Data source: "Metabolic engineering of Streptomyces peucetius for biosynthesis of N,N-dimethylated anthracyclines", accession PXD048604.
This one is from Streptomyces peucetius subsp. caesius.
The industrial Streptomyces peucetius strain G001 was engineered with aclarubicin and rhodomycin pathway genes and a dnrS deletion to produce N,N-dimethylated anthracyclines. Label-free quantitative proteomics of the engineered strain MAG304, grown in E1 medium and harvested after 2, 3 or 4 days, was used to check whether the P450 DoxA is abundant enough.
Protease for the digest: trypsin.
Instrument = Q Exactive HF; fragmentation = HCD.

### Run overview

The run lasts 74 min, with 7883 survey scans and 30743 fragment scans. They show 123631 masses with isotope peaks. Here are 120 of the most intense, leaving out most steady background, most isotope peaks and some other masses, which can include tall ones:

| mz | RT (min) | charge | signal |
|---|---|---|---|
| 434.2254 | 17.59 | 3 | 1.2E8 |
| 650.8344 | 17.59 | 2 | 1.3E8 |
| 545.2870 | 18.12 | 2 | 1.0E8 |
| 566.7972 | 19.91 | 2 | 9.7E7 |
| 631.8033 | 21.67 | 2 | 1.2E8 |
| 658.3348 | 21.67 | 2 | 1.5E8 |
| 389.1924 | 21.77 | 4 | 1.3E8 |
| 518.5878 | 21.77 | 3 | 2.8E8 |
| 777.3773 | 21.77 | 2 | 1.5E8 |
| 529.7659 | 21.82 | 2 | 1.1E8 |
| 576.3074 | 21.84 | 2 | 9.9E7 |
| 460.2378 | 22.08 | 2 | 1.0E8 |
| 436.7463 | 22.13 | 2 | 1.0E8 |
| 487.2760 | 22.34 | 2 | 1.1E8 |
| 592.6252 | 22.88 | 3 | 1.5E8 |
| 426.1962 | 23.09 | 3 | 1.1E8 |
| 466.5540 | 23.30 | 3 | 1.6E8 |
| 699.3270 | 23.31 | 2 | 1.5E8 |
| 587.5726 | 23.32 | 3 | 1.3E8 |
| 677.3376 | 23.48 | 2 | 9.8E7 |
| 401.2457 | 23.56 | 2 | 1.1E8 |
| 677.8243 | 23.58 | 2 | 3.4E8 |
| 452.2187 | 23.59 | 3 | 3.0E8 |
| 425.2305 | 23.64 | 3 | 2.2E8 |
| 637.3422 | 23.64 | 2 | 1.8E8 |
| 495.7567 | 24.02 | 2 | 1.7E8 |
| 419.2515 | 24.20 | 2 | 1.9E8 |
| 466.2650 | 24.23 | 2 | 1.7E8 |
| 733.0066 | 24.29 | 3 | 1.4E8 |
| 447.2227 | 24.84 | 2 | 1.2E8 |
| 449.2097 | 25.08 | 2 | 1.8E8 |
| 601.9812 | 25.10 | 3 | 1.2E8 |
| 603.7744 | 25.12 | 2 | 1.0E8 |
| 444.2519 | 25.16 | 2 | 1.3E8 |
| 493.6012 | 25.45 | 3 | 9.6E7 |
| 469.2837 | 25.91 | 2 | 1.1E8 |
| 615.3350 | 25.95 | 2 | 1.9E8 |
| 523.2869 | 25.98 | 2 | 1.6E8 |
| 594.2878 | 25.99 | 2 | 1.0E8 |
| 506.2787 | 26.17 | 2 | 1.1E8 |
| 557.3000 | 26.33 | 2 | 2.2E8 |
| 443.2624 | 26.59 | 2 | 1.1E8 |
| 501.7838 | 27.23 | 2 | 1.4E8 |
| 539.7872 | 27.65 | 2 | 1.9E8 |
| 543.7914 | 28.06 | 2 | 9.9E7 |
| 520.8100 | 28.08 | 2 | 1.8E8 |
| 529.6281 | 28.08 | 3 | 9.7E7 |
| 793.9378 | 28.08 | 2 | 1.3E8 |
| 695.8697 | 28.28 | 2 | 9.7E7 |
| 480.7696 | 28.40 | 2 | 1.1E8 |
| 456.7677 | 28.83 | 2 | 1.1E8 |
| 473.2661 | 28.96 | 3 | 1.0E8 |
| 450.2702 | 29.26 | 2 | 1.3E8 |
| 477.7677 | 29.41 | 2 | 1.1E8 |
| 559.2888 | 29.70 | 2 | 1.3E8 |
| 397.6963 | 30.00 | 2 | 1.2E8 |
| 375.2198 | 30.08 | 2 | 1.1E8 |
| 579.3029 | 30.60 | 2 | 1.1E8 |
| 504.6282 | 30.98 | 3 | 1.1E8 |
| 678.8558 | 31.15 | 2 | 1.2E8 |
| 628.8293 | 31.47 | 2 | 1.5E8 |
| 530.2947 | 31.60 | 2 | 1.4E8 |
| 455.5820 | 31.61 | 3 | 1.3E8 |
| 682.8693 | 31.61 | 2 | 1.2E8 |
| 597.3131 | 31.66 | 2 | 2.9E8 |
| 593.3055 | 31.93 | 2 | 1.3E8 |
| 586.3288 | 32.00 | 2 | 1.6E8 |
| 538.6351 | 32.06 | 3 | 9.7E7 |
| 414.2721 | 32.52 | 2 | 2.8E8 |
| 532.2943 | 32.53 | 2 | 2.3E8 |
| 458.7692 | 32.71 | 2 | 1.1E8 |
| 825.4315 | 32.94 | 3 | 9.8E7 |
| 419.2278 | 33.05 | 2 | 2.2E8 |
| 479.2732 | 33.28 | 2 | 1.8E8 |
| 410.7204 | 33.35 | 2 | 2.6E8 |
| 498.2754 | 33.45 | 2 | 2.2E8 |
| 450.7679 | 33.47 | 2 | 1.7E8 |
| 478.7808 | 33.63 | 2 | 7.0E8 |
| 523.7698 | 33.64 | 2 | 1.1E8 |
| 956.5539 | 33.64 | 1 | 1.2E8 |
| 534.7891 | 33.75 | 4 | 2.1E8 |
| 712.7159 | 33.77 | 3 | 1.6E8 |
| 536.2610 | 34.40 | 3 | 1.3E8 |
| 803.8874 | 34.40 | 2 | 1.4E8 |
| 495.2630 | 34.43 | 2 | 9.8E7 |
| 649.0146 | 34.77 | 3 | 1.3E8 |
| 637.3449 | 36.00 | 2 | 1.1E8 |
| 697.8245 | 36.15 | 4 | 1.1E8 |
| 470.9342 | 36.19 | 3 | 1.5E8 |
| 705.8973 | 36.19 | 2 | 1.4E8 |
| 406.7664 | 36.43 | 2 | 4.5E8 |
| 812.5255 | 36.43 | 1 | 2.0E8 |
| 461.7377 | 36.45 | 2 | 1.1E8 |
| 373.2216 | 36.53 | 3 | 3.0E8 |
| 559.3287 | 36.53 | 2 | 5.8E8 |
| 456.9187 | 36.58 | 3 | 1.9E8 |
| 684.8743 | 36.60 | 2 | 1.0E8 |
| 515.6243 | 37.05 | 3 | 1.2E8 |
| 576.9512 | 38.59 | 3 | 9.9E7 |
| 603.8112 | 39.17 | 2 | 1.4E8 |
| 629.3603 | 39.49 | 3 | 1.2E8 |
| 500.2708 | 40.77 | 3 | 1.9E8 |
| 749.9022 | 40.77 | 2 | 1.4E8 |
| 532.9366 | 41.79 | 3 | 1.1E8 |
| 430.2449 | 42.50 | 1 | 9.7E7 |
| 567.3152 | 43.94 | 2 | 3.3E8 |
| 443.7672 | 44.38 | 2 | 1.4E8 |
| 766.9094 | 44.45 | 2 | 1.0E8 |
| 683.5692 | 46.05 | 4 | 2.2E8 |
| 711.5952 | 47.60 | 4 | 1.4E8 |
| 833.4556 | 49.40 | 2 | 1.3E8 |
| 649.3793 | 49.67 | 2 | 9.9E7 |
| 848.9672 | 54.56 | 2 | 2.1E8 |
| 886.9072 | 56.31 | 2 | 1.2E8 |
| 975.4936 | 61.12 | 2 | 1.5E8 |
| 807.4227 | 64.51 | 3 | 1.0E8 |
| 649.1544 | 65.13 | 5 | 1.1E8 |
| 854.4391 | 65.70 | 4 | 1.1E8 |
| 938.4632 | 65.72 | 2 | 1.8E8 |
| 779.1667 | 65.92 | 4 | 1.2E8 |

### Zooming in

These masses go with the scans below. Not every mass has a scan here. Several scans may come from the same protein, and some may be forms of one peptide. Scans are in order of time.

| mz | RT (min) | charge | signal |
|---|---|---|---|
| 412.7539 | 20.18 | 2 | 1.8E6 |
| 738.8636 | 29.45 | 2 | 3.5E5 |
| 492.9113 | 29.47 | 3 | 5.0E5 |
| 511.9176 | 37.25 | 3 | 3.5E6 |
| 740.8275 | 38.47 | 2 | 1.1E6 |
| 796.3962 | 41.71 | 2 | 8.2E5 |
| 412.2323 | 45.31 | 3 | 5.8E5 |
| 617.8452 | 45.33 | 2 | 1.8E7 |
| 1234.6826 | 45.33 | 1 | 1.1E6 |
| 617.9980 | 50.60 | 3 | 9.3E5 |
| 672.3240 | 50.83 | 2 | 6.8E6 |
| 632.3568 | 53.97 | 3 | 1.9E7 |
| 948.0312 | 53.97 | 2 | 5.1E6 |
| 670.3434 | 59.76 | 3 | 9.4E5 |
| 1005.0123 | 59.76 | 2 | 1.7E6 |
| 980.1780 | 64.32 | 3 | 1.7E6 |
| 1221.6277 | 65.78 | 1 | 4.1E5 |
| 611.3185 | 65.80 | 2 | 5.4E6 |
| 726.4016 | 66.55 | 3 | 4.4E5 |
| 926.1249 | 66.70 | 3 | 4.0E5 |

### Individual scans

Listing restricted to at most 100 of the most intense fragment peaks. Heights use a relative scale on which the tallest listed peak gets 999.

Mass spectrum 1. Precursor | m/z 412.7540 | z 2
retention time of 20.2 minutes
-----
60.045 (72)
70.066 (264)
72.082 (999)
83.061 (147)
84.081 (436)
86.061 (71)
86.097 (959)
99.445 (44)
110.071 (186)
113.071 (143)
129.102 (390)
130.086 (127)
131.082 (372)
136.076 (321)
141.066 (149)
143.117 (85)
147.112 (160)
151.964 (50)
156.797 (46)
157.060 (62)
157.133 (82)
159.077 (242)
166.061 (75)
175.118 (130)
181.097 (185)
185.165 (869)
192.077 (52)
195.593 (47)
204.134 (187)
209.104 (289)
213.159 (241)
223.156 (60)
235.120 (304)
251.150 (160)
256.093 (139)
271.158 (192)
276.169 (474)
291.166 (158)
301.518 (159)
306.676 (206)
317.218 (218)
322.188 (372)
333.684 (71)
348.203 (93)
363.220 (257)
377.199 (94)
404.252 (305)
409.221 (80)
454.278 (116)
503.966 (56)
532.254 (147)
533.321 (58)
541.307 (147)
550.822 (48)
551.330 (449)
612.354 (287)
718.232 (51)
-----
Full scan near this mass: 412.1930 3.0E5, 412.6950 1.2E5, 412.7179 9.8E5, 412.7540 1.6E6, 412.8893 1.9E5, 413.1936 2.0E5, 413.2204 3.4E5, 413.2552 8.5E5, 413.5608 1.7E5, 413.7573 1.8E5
Fragment ions: 147.112 is y1 +K | 204.134 is y2 +G | 291.166 is y3 +S | 404.252 is y4 +I | 541.307 is y5 +H | 271.158 is y5 2+ | 612.354 is y6 +A | 306.676 is y6 2+ | 363.220 is y7 2+ +L | 213.159 is b2 +VL | 129.102 is y1-H2O | 130.086 is y1-NH3 | 185.165 is a2 | 209.104 is int(AH) | 223.156 is int(HI-CO) | 251.150 is int(HI) | 322.188 is int(LAH) | 409.221 is int(AHIS) | 60.045 is immonium S | 72.082 is immonium V | 84.081 is immonium K-NH3 | 86.097 is immonium L/I | 110.071 is immonium H
Interpretation: VLAHISGK
ID confidence: 0.99

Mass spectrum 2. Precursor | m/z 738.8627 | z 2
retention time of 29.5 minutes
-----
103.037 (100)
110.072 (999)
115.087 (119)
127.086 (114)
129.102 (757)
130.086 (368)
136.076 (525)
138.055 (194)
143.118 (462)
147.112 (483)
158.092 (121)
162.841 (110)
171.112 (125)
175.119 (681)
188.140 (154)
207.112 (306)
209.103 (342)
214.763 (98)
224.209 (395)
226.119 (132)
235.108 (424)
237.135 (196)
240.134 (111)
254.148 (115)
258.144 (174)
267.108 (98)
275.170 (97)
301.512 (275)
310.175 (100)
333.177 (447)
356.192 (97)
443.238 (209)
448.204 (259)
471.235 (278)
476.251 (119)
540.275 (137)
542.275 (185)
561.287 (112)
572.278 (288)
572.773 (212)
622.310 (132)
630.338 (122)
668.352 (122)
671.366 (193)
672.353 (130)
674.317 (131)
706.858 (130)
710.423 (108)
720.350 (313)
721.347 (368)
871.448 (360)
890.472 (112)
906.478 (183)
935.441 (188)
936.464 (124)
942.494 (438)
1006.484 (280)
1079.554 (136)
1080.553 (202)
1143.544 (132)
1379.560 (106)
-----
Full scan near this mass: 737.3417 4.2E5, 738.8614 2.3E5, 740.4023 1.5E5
Fragment ions: 147.112 is y1 +K | 333.177 is y3 +GE | 448.204 is y4 +D | 561.287 is y5 +L | 935.441 is y9 | 1006.484 is y10 +A | 1143.544 is y11 +H | 572.278 is y11 2+ | 235.108 is b2 +AY | 471.235 is b4 +VH | 542.275 is b5 +A | 572.773 is b11 2+ | 129.102 is y1-H2O | 130.086 is y1-NH3 | 258.144 is y2-H2O | 871.448 is y9-CH4SO | 942.494 is y10-CH4SO | 1079.554 is y11-CH4SO | 540.275 is y11-CH4SO 2+ | 1080.553 is b11-CH4SO | 207.112 is a2 | 443.238 is a4 | 706.858 is parent-CH4SO 2+ | 110.072 is immonium H | 136.076 is immonium Y
Interpretation: AYVHAGM(+15.99)VALDGEK
ID confidence: 0.99

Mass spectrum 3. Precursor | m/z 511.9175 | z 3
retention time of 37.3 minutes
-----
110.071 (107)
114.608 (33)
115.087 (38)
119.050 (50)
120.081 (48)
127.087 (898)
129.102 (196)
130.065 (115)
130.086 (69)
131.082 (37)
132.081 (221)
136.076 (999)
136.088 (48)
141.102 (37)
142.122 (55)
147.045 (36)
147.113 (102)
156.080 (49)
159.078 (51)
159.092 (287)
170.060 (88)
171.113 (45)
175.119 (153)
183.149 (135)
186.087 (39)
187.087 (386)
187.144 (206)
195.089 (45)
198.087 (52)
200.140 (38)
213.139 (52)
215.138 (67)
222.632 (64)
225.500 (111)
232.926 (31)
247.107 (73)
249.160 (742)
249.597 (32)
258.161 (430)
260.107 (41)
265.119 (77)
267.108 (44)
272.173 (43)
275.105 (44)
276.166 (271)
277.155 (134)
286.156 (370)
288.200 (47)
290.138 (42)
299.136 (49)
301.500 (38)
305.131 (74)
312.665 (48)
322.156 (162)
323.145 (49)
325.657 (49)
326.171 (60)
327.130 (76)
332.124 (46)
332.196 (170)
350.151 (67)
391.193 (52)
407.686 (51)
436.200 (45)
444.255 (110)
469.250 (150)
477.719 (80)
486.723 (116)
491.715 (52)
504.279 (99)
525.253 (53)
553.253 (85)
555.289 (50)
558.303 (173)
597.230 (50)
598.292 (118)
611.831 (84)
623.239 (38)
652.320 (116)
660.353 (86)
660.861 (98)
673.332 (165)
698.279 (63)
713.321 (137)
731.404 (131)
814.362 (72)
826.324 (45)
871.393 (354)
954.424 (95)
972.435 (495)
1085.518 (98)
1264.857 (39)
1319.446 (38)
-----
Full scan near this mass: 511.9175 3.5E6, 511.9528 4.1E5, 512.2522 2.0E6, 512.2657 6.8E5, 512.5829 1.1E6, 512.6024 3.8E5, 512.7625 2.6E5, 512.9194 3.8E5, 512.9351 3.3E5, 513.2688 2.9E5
Fragment ions: 147.113 is y1 +K | 332.196 is y3 +GQ | 469.250 is y4 +H | 598.292 is y5 +E | 713.321 is y6 +D | 814.362 is y7 +T | 407.686 is y7 2+ | 871.393 is y8 +G | 436.200 is y8 2+ | 972.435 is y9 +T | 486.723 is y9 2+ | 1085.518 is y10 +L | 286.156 is b2 +VW | 129.102 is y1-H2O | 130.086 is y1-NH3 | 954.424 is y9-H2O | 477.719 is y9-H2O 2+ | 258.161 is a2 | 323.145 is int(HGQ) | 110.071 is immonium H | 136.076 is immonium Y | 159.092 is immonium W
Interpretation: VWYLTGTDEHGQK
ID confidence: 0.99

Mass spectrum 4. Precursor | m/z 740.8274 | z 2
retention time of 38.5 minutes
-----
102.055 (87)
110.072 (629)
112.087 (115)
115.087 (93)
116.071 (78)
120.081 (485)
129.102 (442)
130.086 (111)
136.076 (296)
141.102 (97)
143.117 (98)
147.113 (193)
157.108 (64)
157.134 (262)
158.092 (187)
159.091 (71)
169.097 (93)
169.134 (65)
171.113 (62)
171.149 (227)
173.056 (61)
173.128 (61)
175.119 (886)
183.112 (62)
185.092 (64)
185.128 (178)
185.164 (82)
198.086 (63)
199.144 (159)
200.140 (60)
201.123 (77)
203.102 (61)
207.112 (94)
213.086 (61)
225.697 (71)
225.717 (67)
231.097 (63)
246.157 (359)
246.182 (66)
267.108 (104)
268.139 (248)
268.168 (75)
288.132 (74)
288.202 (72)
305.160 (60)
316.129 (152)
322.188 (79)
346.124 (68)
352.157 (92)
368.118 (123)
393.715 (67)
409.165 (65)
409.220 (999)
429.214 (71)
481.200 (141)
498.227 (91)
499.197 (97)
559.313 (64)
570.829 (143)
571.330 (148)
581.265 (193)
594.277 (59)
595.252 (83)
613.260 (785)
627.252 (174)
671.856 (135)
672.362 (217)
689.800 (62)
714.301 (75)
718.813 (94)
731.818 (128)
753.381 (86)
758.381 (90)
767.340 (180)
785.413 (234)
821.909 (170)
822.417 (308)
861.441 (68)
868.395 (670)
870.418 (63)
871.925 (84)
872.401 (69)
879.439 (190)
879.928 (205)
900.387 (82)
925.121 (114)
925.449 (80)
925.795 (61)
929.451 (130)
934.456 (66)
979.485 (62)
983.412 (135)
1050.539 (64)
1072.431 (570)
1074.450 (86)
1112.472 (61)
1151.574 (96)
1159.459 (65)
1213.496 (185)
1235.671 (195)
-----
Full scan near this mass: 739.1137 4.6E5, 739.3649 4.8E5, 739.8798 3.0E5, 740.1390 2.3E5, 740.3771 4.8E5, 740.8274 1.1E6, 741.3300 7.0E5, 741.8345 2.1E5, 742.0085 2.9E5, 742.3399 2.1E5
Fragment ions: 175.119 is y1 +R | 322.188 is y2 +F | 409.220 is y3 +S | 581.265 is y5 +GD | 767.340 is y6 +W | 868.395 is y7 +T | 983.412 is y8 +D | 1112.472 is y9 +E | 1213.496 is y10 +T | 268.139 is b2 +(-17.03)-QR | 498.227 is b4 +TE | 613.260 is b5 +D | 714.301 is b6 +T | 900.387 is b7 +W | 1072.431 is b9 +GD | 1159.459 is b10 +S | 157.108 is y1-H2O | 158.092 is y1-NH3 | 305.160 is y2-NH3 | 352.157 is b3-NH3 | 481.200 is b4-NH3 | 595.252 is b5-H2O | 731.818 is parent-H2O 2+ | 173.056 is int(GD) | 203.102 is int(TE-CO) | 213.086 is int(TE-H2O) | 231.097 is int(TE) | 288.132 is int(TW) | 346.124 is int(TED) | 102.055 is immonium E | 112.087 is immonium R-NH3 | 120.081 is immonium F | 159.091 is immonium W
Interpretation: (-17.03)-QRTEDTWGDSFR
ID confidence: 0.99

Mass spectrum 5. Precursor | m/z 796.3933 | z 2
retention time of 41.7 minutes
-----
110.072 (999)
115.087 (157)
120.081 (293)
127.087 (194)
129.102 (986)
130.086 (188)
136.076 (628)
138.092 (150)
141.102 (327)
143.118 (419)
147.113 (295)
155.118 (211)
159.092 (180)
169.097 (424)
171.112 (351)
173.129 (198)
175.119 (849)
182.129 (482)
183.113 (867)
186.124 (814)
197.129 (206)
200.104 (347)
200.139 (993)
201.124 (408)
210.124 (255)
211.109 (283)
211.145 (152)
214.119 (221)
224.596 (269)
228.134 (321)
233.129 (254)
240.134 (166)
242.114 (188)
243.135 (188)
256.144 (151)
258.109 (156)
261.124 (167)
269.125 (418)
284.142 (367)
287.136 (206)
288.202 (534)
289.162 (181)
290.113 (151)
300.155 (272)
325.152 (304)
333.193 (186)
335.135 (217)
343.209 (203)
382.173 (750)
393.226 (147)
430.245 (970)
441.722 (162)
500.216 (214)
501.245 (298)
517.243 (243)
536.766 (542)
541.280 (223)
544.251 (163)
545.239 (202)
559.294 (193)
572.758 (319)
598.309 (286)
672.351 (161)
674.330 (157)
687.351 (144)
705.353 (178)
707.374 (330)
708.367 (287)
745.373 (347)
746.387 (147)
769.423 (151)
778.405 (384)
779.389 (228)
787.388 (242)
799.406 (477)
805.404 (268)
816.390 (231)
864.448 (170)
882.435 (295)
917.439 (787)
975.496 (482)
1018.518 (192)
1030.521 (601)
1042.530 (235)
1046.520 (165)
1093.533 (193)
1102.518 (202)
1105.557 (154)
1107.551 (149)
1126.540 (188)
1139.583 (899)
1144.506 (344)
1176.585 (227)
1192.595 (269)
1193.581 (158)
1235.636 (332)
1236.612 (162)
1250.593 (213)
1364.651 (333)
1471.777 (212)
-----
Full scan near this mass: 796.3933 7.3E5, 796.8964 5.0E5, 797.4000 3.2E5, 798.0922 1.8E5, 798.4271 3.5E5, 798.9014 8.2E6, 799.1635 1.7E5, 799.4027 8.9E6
Fragment ions: 147.113 is y1 +K | 333.193 is y2 +W | 430.245 is y3 +P | 559.294 is y4 +E | 687.351 is y5 +Q | 816.390 is y6 +E | 917.439 is y7 +T | 1030.521 is y8 +I | 1193.581 is y9 +Y | 1364.651 is y11 +NG | 228.134 is b2 +QV | 129.102 is y1-H2O | 130.086 is y1-NH3 | 541.280 is y4-H2O | 210.124 is b2-H2O | 211.109 is b2-NH3 | 325.152 is b3-NH3 | 382.173 is b4-NH3 | 544.251 is b5-H2O | 545.239 is b5-NH3 | 200.139 is a2 | 787.388 is parent-H2O 2+ | 335.135 is int(NGY) | 136.076 is immonium Y | 159.092 is immonium W
Interpretation: QVNGYITEQEPWK
ID confidence: 0.99

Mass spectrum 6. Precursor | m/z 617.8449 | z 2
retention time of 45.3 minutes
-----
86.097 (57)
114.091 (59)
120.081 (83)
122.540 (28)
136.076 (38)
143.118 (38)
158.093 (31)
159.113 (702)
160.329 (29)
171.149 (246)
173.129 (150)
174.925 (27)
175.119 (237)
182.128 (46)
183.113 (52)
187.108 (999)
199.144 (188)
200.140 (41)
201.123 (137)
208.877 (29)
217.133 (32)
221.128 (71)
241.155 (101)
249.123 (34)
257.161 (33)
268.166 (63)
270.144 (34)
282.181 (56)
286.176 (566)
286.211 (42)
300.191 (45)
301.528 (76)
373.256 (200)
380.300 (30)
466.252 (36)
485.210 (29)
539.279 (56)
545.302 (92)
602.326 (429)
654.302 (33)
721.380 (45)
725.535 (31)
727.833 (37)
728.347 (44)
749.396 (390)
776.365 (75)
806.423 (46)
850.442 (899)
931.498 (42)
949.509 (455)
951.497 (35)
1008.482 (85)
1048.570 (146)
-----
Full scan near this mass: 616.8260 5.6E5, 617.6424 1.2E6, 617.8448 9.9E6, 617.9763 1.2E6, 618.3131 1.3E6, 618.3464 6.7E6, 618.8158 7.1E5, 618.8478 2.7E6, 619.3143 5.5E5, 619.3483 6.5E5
Fragment ions: 175.119 is y1 +R | 373.256 is y3 +VV | 545.302 is y5 +GD | 602.326 is y6 +G | 749.396 is y7 +F | 850.442 is y8 +T | 949.509 is y9 +V | 1048.570 is y10 +V | 187.108 is b2 +SV | 286.176 is b3 +V | 158.093 is y1-NH3 | 257.161 is y2-NH3 | 931.498 is y9-H2O | 466.252 is y9-H2O 2+ | 268.166 is b3-H2O | 159.113 is a2 | 171.149 is int(VV-CO) | 173.129 is int(VT-CO) | 183.113 is int(VT-H2O) | 199.144 is int(VV) | 201.123 is int(VT) | 221.128 is int(TF-CO) | 249.123 is int(TF) | 282.181 is int(VVT-H2O) | 300.191 is int(VVT) | 120.081 is immonium F
Interpretation: SVVVTFGGDVVR
ID confidence: 0.99

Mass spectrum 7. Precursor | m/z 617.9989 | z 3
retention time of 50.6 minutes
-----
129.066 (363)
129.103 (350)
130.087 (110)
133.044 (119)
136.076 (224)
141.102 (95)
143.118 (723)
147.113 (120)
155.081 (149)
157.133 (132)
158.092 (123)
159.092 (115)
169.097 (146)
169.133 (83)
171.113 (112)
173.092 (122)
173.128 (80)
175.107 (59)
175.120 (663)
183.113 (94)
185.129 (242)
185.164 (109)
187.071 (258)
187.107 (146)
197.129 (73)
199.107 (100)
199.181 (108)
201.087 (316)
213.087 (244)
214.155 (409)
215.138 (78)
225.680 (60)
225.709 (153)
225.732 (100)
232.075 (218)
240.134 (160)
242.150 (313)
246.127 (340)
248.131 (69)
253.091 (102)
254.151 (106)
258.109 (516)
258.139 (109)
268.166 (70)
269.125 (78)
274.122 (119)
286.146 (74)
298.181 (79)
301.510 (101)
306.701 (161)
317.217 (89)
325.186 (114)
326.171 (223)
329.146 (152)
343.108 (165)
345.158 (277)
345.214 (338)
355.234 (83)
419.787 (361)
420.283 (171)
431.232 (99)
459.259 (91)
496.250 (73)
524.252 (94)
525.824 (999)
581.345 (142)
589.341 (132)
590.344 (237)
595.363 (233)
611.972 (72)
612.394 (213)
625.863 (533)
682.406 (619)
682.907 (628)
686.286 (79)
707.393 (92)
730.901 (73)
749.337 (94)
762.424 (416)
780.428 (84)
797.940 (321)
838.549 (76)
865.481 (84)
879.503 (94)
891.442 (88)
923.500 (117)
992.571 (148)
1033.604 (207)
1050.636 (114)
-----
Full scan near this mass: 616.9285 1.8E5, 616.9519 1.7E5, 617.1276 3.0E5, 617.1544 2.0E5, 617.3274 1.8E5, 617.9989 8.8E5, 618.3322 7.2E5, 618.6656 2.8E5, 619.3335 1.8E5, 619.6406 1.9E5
Fragment ions: 175.120 is y1 +R | 612.394 is y5 | 306.701 is y5 2+ | 838.549 is y7 +IL | 419.787 is y7 2+ | 1050.636 is y9 +PD | 525.824 is y9 2+ | 590.344 is y10 2+ +E | 625.863 is y11 2+ +A | 682.406 is y12 2+ +L | 762.424 is y13 2+ +C(+57.02) | 797.940 is y14 2+ +A | 129.066 is b2 +AG | 258.109 is b3 +E | 329.146 is b4 +A | 158.092 is y1-NH3 | 595.363 is y5-NH3 | 1033.604 is y9-NH3 | 581.345 is y10-H2O 2+ | 326.171 is int(PDI) | 345.158 is int(AC(+57.02)L) | 133.044 is immonium C(cam) | 682.907 is y12 2+ iso1
Interpretation: AGEAC(+57.02)LAEPDILPALRR
ID confidence: 0.99

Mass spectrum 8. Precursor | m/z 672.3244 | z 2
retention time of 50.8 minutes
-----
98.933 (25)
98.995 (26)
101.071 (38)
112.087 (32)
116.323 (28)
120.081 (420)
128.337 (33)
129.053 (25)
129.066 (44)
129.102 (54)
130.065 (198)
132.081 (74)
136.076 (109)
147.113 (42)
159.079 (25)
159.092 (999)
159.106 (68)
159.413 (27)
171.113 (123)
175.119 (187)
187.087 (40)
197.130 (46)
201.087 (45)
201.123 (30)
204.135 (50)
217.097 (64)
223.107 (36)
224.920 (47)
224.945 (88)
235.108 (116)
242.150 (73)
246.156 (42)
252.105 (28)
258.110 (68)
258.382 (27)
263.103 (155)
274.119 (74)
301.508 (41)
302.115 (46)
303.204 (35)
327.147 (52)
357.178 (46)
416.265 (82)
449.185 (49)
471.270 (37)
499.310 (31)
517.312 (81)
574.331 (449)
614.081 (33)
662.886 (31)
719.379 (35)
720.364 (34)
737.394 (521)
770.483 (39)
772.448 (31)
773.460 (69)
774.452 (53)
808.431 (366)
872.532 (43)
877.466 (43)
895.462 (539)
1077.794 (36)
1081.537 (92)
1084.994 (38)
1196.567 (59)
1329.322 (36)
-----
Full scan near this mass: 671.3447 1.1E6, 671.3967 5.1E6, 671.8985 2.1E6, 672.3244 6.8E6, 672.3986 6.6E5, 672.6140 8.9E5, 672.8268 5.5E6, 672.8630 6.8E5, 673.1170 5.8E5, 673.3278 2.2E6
Fragment ions: 175.119 is y1 +R | 246.156 is y2 +A | 416.265 is y4 +GL | 517.312 is y5 +T | 574.331 is y6 +G | 737.394 is y7 +Y | 808.431 is y8 +A | 895.462 is y9 +S | 1081.537 is y10 +W | 1196.567 is y11 +D | 263.103 is b2 +FD | 449.185 is b3 +W | 719.379 is y7-H2O | 720.364 is y7-NH3 | 235.108 is a2 | 171.113 is int(GL) | 242.150 is int(GLA) | 274.119 is int(WS) | 302.115 is int(DW) | 112.087 is immonium R-NH3 | 120.081 is immonium F | 136.076 is immonium Y | 159.092 is immonium W
Interpretation: FDWSAYGTGLAR
ID confidence: 0.99

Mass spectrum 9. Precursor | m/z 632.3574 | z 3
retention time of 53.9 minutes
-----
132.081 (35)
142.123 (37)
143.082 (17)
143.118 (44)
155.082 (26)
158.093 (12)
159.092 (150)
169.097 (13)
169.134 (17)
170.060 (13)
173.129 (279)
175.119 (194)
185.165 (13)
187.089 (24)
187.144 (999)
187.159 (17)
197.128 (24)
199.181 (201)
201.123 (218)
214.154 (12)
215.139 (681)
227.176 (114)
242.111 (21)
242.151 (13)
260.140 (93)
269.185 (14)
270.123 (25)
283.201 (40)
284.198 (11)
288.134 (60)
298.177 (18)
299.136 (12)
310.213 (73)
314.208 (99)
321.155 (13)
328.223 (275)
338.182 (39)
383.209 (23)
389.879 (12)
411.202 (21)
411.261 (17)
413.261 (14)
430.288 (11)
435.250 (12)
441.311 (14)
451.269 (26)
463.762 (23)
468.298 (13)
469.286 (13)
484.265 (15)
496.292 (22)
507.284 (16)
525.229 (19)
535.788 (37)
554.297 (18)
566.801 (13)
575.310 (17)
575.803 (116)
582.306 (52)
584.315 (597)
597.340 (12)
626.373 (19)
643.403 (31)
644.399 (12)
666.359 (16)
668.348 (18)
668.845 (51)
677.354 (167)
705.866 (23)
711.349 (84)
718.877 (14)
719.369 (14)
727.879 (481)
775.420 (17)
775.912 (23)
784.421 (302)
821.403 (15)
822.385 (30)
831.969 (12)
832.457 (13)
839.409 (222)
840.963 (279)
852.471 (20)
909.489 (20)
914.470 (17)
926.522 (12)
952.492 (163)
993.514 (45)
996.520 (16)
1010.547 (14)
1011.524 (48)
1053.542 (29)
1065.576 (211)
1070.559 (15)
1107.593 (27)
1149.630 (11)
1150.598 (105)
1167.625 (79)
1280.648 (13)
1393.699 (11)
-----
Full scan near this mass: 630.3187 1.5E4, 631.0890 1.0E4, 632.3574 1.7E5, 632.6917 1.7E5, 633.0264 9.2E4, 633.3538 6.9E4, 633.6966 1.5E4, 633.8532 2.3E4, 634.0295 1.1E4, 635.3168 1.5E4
Fragment ions: 175.119 is y1 +R | 430.288 is y3 +VR | 643.403 is y5 +NV | 435.250 is y7 2+ +PE | 926.522 is y8 +G | 463.762 is y8 2+ | 535.788 is y10 2+ +GS | 1167.625 is y11 +P | 584.315 is y11 2+ | 677.354 is y12 2+ +W | 727.879 is y13 2+ +T | 784.421 is y14 2+ +I | 840.963 is y15 2+ +L | 215.139 is b2 +TL | 328.223 is b3 +L | 441.311 is b4 +I | 158.093 is y1-NH3 | 413.261 is y3-NH3 | 626.373 is y5-NH3 | 852.471 is y7-NH3 | 909.489 is y8-NH3 | 996.520 is y9-NH3 | 1053.542 is y10-NH3 | 1150.598 is y11-NH3 | 575.310 is y11-H2O 2+ | 575.803 is y11-NH3 2+ | 668.348 is y12-H2O 2+ | 668.845 is y12-NH3 2+ | 718.877 is y13-H2O 2+ | 719.369 is y13-NH3 2+ | 775.420 is y14-H2O 2+ | 775.912 is y14-NH3 2+ | 832.457 is y15-NH3 2+ | 197.128 is b2-H2O | 310.213 is b3-H2O | 187.144 is a2 | 155.082 is int(PG) | 199.181 is int(LL-CO) | 227.176 is int(LL) | 242.111 is int(PGS) | 260.140 is int(TW-CO) | 270.123 is int(TW-H2O) | 288.134 is int(TW) | 299.136 is int(PGSG) | 469.286 is int(NVVR) | 525.229 is int(PGSGPE) | 159.092 is immonium W
Interpretation: TLLITWPGSGPENVVRR
ID confidence: 0.99
Another precursor seems to contribute: TVLIQEMIYR (2+), giving 201.123 is b2 | 314.208 is b3 | 338.182 is y2 | 451.269 is y3 | 582.306 is y4 | 711.349 is y5 | 839.409 is y6 | 952.492 is y7 | 1065.576 is y8

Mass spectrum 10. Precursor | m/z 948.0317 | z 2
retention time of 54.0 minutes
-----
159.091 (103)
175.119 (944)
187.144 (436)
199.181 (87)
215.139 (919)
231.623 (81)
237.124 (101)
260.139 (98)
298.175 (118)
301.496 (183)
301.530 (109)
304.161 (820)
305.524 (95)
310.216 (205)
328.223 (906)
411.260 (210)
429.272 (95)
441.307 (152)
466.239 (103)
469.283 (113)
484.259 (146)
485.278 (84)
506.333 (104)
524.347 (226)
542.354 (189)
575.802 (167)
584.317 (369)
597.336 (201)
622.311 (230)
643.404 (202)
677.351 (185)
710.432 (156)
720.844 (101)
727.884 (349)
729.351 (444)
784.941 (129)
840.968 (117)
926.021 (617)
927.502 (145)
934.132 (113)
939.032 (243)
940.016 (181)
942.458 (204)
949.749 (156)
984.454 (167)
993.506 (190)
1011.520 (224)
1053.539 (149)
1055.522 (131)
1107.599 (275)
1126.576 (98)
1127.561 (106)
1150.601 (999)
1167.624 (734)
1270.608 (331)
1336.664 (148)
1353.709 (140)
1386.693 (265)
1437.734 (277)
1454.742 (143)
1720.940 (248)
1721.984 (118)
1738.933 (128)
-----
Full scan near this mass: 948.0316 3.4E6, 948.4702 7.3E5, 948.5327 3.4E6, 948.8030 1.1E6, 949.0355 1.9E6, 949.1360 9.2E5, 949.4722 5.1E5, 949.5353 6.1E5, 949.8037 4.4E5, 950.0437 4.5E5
The same neutral mass as scan 9, at another charge and at about the same time. Recurring here: scan 9's b4, y1, y5, y11, y11 2+, y12 2+, y13 2+ and y15 2+.
Fragment ions: 175.119 is y1 +R | 643.404 is y5 | 1167.624 is y11 | 584.317 is y11 2+ | 1353.709 is y12 +W | 677.351 is y12 2+ | 1454.742 is y13 +T | 727.884 is y13 2+ | 840.968 is y15 2+ +LI | 215.139 is b2 +TL | 328.223 is b3 +L | 441.307 is b4 +I | 542.354 is b5 +T | 1720.940 is b16 | 1053.539 is y10-NH3 | 1150.601 is y11-NH3 | 575.802 is y11-NH3 2+ | 1336.664 is y12-NH3 | 1437.734 is y13-NH3 | 310.216 is b3-H2O | 524.347 is b5-H2O | 710.432 is b6-H2O | 187.144 is a2 | 939.032 is parent-H2O 2+ | 159.091 is immonium W
Interpretation: TLLITWPGSGPENVVRR
ID confidence: 0.90

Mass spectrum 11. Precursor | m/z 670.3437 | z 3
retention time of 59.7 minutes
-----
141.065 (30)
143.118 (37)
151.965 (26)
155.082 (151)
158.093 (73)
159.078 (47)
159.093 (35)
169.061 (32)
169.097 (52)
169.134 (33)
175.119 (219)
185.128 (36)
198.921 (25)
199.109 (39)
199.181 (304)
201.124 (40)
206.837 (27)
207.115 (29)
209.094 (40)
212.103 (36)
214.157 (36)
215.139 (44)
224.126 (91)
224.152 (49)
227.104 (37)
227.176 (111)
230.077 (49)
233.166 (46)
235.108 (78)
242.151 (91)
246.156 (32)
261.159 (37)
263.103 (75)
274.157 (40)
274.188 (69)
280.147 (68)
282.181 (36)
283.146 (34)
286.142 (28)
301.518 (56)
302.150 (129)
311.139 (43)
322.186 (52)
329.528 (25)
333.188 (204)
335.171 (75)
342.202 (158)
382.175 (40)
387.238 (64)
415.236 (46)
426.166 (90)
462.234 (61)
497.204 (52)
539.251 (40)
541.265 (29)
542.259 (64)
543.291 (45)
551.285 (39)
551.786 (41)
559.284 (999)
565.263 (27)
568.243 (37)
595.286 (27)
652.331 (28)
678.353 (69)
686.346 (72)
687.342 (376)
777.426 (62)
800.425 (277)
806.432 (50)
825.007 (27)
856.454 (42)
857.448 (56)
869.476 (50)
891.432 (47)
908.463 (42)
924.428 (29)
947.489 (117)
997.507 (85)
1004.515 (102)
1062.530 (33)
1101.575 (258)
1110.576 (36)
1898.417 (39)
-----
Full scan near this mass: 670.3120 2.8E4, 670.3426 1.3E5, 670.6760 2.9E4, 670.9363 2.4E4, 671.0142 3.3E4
Fragment ions: 175.119 is y1 +R | 246.156 is y2 +A | 333.188 is y3 +S | 462.234 is y4 +E | 559.284 is y5 +P | 280.147 is y5 2+ | 687.342 is y6 +Q | 800.425 is y7 +I | 947.489 is y8 +F | 1004.515 is y9 +G | 1101.575 is y10 +P | 551.285 is y10 2+ | 227.176 is b2 +LL | 342.202 is b3 +D | 652.331 is b5 +FY | 1062.530 is b10 | 158.093 is y1-NH3 | 542.259 is y5-NH3 | 335.171 is y6-H2O 2+ | 891.432 is b8-NH3 | 199.181 is a2 | 141.065 is int(SA-H2O) | 155.082 is int(PG) | 159.078 is int(SA) | 199.109 is int(PE-CO) | 209.094 is int(PE-H2O) | 212.103 is int(NP) | 214.157 is int(IQ-CO) | 227.104 is int(PE) | 233.166 is int(FI-CO) | 235.108 is int(YA) | 242.151 is int(IQ) | 261.159 is int(FI) | 263.103 is int(DF) | 283.146 is int(FY-CO) | 302.150 is int(PGF) | 311.139 is int(FY) | 382.175 is int(FYA) | 415.236 is int(PGFI) | 426.166 is int(DFY) | 497.204 is int(DFYA) | 539.251 is int(LDFY) | 543.291 is int(PGFIQ) | 551.786 is y10 2+ iso1
Interpretation: LLDFYAANPGFIQPESAR
ID confidence: 0.99

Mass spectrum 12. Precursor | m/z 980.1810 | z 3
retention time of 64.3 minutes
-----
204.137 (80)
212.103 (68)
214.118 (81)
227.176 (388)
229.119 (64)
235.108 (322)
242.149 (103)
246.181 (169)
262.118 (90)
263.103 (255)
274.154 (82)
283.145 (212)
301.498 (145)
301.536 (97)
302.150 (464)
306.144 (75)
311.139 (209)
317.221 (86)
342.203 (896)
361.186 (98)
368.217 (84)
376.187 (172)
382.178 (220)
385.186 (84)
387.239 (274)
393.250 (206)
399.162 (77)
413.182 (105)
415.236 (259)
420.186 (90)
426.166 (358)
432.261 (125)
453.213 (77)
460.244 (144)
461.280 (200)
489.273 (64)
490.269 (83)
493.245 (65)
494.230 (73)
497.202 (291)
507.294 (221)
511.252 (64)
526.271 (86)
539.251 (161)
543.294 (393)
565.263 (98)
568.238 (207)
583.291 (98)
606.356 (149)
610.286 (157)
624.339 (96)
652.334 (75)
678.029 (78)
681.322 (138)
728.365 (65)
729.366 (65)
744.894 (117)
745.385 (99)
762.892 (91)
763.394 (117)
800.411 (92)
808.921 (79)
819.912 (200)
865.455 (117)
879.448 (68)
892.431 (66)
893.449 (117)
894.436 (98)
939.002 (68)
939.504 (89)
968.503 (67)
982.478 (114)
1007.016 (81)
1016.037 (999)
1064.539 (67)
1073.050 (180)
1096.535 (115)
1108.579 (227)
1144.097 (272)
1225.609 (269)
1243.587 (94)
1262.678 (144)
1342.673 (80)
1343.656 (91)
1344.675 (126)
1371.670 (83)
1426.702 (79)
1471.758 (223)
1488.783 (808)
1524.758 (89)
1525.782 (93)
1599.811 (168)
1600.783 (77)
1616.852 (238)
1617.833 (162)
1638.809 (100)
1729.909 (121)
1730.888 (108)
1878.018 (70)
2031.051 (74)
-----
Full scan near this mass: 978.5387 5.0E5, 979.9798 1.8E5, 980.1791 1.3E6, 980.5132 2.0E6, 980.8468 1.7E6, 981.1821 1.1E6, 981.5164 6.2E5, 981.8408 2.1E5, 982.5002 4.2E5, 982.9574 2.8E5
Relative to scan 11, this peptide measures about 929.51 Da heavier. Shared peaks include that scan's b2, b3 and b5. Shifted by that mass, divided by the ion's charge: that scan's y3 to 1262.678 (y11 here), y5 to 1488.783 (y13 here), y5 2+ to 744.894 (y13 2+ here), y6 to 1616.852 (y14 here), y7 to 1729.909 (y15 here).
Fragment ions: 246.181 is y2 +VK | 393.250 is y3 +F | 507.294 is y4 +N | 606.356 is y5 +V | 1262.678 is y11 | 1488.783 is y13 +PE | 744.894 is y13 2+ | 1616.852 is y14 +Q | 808.921 is y14 2+ | 1729.909 is y15 +I | 865.455 is y15 2+ | 939.002 is y16 2+ +F | 2031.051 is y18 +PG | 1016.037 is y18 2+ | 1073.050 is y19 2+ +N | 1108.579 is y20 2+ +A | 1144.097 is y21 2+ +A | 1225.609 is y22 2+ +Y | 227.176 is b2 +LL | 342.203 is b3 +D | 489.273 is b4 +F | 652.334 is b5 +Y | 490.269 is y4-NH3 | 1471.758 is y13-NH3 | 1599.811 is y14-NH3 | 800.411 is y14-NH3 2+ | 1007.016 is y18-H2O 2+ | 1064.539 is y19-NH3 2+ | 461.280 is a4 | 624.339 is a5 | 212.103 is int(NP) | 214.118 is int(VN) | 229.119 is int(LD) | 235.108 is int(YA) | 242.149 is int(IQ) | 262.118 is int(NF) | 263.103 is int(DF) | 283.145 is int(FY-CO) | 302.150 is int(PGF) | 306.144 is int(YAA) | 311.139 is int(FY) | 361.186 is int(VNF) | 376.187 is int(LDF) | 382.178 is int(FYA) | 415.236 is int(PGFI) | 420.186 is int(YAAN) | 426.166 is int(DFY) | 453.213 is int(FYAA) | 497.202 is int(DFYA) | 539.251 is int(LDFY) | 543.294 is int(PGFIQ) | 939.504 is y16 2+ iso1
Interpretation: LLDFYAANPGFIQPESARNEVVNFVK
ID confidence: 0.99

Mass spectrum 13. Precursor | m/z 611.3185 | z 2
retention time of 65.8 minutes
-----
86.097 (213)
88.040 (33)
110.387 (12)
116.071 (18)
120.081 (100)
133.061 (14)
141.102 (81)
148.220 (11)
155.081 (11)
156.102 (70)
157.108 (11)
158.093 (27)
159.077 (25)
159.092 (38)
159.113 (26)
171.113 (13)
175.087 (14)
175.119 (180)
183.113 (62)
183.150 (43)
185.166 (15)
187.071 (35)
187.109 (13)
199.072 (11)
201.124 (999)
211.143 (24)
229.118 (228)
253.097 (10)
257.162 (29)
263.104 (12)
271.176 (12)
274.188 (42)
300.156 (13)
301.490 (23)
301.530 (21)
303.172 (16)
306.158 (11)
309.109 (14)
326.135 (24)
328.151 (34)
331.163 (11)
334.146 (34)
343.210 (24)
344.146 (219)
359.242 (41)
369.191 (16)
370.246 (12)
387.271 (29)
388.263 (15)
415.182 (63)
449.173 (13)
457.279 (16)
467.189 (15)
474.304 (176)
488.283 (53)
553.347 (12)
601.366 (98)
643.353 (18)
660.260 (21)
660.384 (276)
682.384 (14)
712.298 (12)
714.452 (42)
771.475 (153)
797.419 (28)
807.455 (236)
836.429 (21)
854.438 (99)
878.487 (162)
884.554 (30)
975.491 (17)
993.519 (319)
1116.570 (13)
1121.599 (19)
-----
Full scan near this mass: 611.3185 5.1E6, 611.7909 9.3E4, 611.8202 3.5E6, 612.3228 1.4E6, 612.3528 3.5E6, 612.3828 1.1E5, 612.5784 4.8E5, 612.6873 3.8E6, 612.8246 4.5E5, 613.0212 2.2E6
Fragment ions: 175.119 is y1 +R | 274.188 is y2 +V | 387.271 is y3 +L | 474.304 is y4 +S | 660.384 is y5 +W | 807.455 is y6 +F | 878.487 is y7 +A | 993.519 is y8 +D | 229.118 is b2 +DI | 344.146 is b3 +D | 415.182 is b4 +A | 157.108 is y1-H2O | 158.093 is y1-NH3 | 257.162 is y2-NH3 | 370.246 is y3-NH3 | 457.279 is y4-NH3 | 643.353 is y5-NH3 | 326.135 is b3-H2O | 88.040 is a1 | 201.124 is a2 | 159.077 is int(DA-CO) | 187.071 is int(DA) | 300.156 is int(IDA) | 86.097 is immonium L/I | 120.081 is immonium F | 159.092 is immonium W
Interpretation: DIDAFWSLVR
ID confidence: 0.99

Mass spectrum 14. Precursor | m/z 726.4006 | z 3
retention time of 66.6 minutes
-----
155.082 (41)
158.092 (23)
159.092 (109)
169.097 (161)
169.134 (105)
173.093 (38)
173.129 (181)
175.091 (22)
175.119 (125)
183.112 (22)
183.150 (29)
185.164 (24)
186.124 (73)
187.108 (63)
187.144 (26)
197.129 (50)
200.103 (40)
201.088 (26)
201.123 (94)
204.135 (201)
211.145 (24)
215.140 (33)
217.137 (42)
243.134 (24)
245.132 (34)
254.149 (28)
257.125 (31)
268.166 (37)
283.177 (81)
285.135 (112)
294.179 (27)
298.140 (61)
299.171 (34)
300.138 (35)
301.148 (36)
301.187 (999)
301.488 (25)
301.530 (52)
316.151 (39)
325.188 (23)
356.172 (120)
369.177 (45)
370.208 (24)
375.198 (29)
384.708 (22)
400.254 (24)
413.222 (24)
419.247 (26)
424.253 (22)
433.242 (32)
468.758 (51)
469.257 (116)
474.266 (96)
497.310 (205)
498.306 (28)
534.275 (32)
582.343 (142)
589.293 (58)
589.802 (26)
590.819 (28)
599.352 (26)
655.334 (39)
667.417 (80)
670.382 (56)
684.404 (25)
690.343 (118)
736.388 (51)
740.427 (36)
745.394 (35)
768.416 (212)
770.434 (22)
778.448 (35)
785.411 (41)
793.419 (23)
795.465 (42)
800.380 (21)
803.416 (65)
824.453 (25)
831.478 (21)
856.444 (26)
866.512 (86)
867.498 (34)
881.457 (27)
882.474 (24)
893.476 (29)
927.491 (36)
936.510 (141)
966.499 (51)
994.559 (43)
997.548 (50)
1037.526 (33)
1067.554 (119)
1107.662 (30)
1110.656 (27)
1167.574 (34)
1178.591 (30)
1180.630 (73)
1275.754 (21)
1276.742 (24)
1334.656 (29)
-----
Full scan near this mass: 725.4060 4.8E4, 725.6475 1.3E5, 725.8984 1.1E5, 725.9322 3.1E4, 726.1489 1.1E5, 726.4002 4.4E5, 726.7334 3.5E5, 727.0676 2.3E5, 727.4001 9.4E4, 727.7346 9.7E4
Fragment ions: 204.135 is y2 +GK | 301.187 is y3 +P | 400.254 is y4 +V | 497.310 is y5 +P | 667.417 is y7 +GL | 795.465 is y8 +Q | 866.512 is y9 +A | 997.548 is y10 +M | 285.135 is b2 +FH | 356.172 is b3 +A | 469.257 is b4 +I | 582.343 is b5 +I | 768.416 is b6 +W | 384.708 is b6 2+ | 433.242 is b7 2+ +P | 936.510 is b8 +A | 468.758 is b8 2+ | 1067.554 is b9 +M | 534.275 is b9 2+ | 1180.630 is b10 +L | 590.819 is b10 2+ | 186.124 is y2-H2O | 187.108 is y2-NH3 | 283.177 is y3-H2O | 778.448 is y8-NH3 | 740.427 is a6 | 155.082 is int(PG) | 169.097 is int(PA) | 169.134 is int(PV-CO) | 183.150 is int(LP-CO) | 197.129 is int(PV) | 200.103 is int(AQ) | 211.145 is int(LP) | 217.137 is int(ML-CO) | 245.132 is int(ML) | 254.149 is int(VPG) | 257.125 is int(AQG) | 268.166 is int(GLP) | 294.179 is int(PVP) | 299.171 is int(QGL) | 300.138 is int(PAM) | 370.208 is int(AQGL) | 413.222 is int(PAML) | 159.092 is immonium W
Interpretation: FHAIIWPAMLMAQGLPVPGK
ID confidence: 0.99

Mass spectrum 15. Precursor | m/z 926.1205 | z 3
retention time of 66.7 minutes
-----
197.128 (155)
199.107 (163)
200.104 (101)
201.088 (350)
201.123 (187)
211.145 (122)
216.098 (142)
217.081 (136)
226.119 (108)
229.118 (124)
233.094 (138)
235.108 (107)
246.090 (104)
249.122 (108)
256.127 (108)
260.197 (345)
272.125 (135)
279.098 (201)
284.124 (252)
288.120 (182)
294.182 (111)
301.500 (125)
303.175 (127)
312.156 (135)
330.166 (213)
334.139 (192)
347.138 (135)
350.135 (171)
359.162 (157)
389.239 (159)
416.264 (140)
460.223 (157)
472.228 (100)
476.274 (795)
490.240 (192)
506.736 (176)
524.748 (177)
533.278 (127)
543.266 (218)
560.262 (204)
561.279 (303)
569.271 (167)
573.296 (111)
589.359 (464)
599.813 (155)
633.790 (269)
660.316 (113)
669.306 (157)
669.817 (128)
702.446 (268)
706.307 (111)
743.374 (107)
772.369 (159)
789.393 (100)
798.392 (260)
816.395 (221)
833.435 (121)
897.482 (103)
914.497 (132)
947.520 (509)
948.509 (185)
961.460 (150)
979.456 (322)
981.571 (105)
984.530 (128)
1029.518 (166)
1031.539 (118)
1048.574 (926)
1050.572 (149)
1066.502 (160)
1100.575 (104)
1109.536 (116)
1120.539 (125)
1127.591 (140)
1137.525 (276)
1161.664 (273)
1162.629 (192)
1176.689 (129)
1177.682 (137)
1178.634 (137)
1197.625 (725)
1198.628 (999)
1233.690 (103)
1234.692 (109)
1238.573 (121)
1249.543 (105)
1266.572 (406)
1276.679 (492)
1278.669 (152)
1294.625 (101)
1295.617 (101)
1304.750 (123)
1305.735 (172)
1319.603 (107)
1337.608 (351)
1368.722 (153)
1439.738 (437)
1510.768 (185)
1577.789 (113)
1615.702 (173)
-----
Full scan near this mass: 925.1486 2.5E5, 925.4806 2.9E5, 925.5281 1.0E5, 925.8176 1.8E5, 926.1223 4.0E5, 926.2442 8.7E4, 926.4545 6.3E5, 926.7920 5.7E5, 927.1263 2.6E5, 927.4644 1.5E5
Fragment ions: 260.197 is y2 +IK | 389.239 is y3 +E | 476.274 is y4 +S | 589.359 is y5 +I | 702.446 is y6 +I | 947.520 is y8 +NM | 1048.574 is y9 +T | 1161.664 is y10 +I | 1276.679 is y11 +D | 1439.738 is y12 +Y | 1510.768 is y13 +A | 334.139 is b3 +EFG | 490.240 is b4 +R | 561.279 is b5 +A | 816.395 is b8 +PGT | 979.456 is b9 +Y | 1066.502 is b10 +S | 1137.525 is b11 +A | 569.271 is b11 2+ | 1266.572 is b12 +E | 633.790 is b12 2+ | 1337.608 is b13 +A | 669.306 is b13 2+ | 1615.702 is b15 +YD | 1031.539 is y9-NH3 | 472.228 is b4-H2O | 543.266 is b5-H2O | 798.392 is b8-H2O | 961.460 is b9-H2O | 524.748 is b10-H2O 2+ | 560.262 is b11-H2O 2+ | 1249.543 is b12-NH3 | 1319.603 is b13-H2O | 660.316 is b13-H2O 2+ | 249.122 is a2 | 533.278 is a5 | 1109.536 is a11 | 1238.573 is a12 | 201.088 is int(AE) | 201.123 is int(IS) | 216.098 is int(TN) | 217.081 is int(SE) | 226.119 is int(APG) | 229.118 is int(DI) | 235.108 is int(AY) | 246.090 is int(NM) | 256.127 is int(PGT) | 272.125 is int(AEA) | 279.098 is int(YD) | 288.120 is int(SAE) | 312.156 is int(DIT-H2O) | 330.166 is int(DIT) | 347.138 is int(TNM) | 350.135 is int(AYD) | 460.223 is int(ITNM)
Interpretation: EFGRAPGTYSAEAYDITNMIISEIK
ID confidence: 0.99

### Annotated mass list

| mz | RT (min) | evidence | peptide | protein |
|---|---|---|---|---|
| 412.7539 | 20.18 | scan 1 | VLAHISGK | infA |
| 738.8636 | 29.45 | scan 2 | AYVHAGM(+15.99)VALDGEK | - |
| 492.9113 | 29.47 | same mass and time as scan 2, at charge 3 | AYVHAGM(+15.99)VALDGEK | - |
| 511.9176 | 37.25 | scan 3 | VWYLTGTDEHGQK | metG |
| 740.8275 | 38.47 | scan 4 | (-17.03)-QRTEDTWGDSFR | - |
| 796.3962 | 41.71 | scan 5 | QVNGYITEQEPWK | metG |
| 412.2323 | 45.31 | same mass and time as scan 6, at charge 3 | SVVVTFGGDVVR | - |
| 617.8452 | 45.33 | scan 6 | SVVVTFGGDVVR | - |
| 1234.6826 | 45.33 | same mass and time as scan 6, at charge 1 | SVVVTFGGDVVR | - |
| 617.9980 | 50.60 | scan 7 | AGEAC(+57.02)LAEPDILPALRR | - |
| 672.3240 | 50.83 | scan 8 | FDWSAYGTGLAR | - |
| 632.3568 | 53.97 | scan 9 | TLLITWPGSGPENVVRR | - |
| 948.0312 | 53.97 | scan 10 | TLLITWPGSGPENVVRR | - |
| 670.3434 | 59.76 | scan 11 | LLDFYAANPGFIQPESAR | metG |
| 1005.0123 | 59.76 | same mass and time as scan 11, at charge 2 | LLDFYAANPGFIQPESAR | metG |
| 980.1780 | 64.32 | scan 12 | LLDFYAANPGFIQPESARNEVVNFVK | metG |
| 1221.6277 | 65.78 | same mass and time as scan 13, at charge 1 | DIDAFWSLVR | - |
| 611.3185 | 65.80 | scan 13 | DIDAFWSLVR | - |
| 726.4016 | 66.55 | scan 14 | FHAIIWPAMLMAQGLPVPGK | metG |
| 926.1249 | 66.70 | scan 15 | EFGRAPGTYSAEAYDITNMIISEIK | - |

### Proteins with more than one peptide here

- Scans 3, 5, 11, 12 and 14: 5 peptides of Methionine--tRNA ligase (metG, A0ABY6I8N3). These scans cover residues 52-64, 185-210, 278-297 and 432-444 of its 535 residues.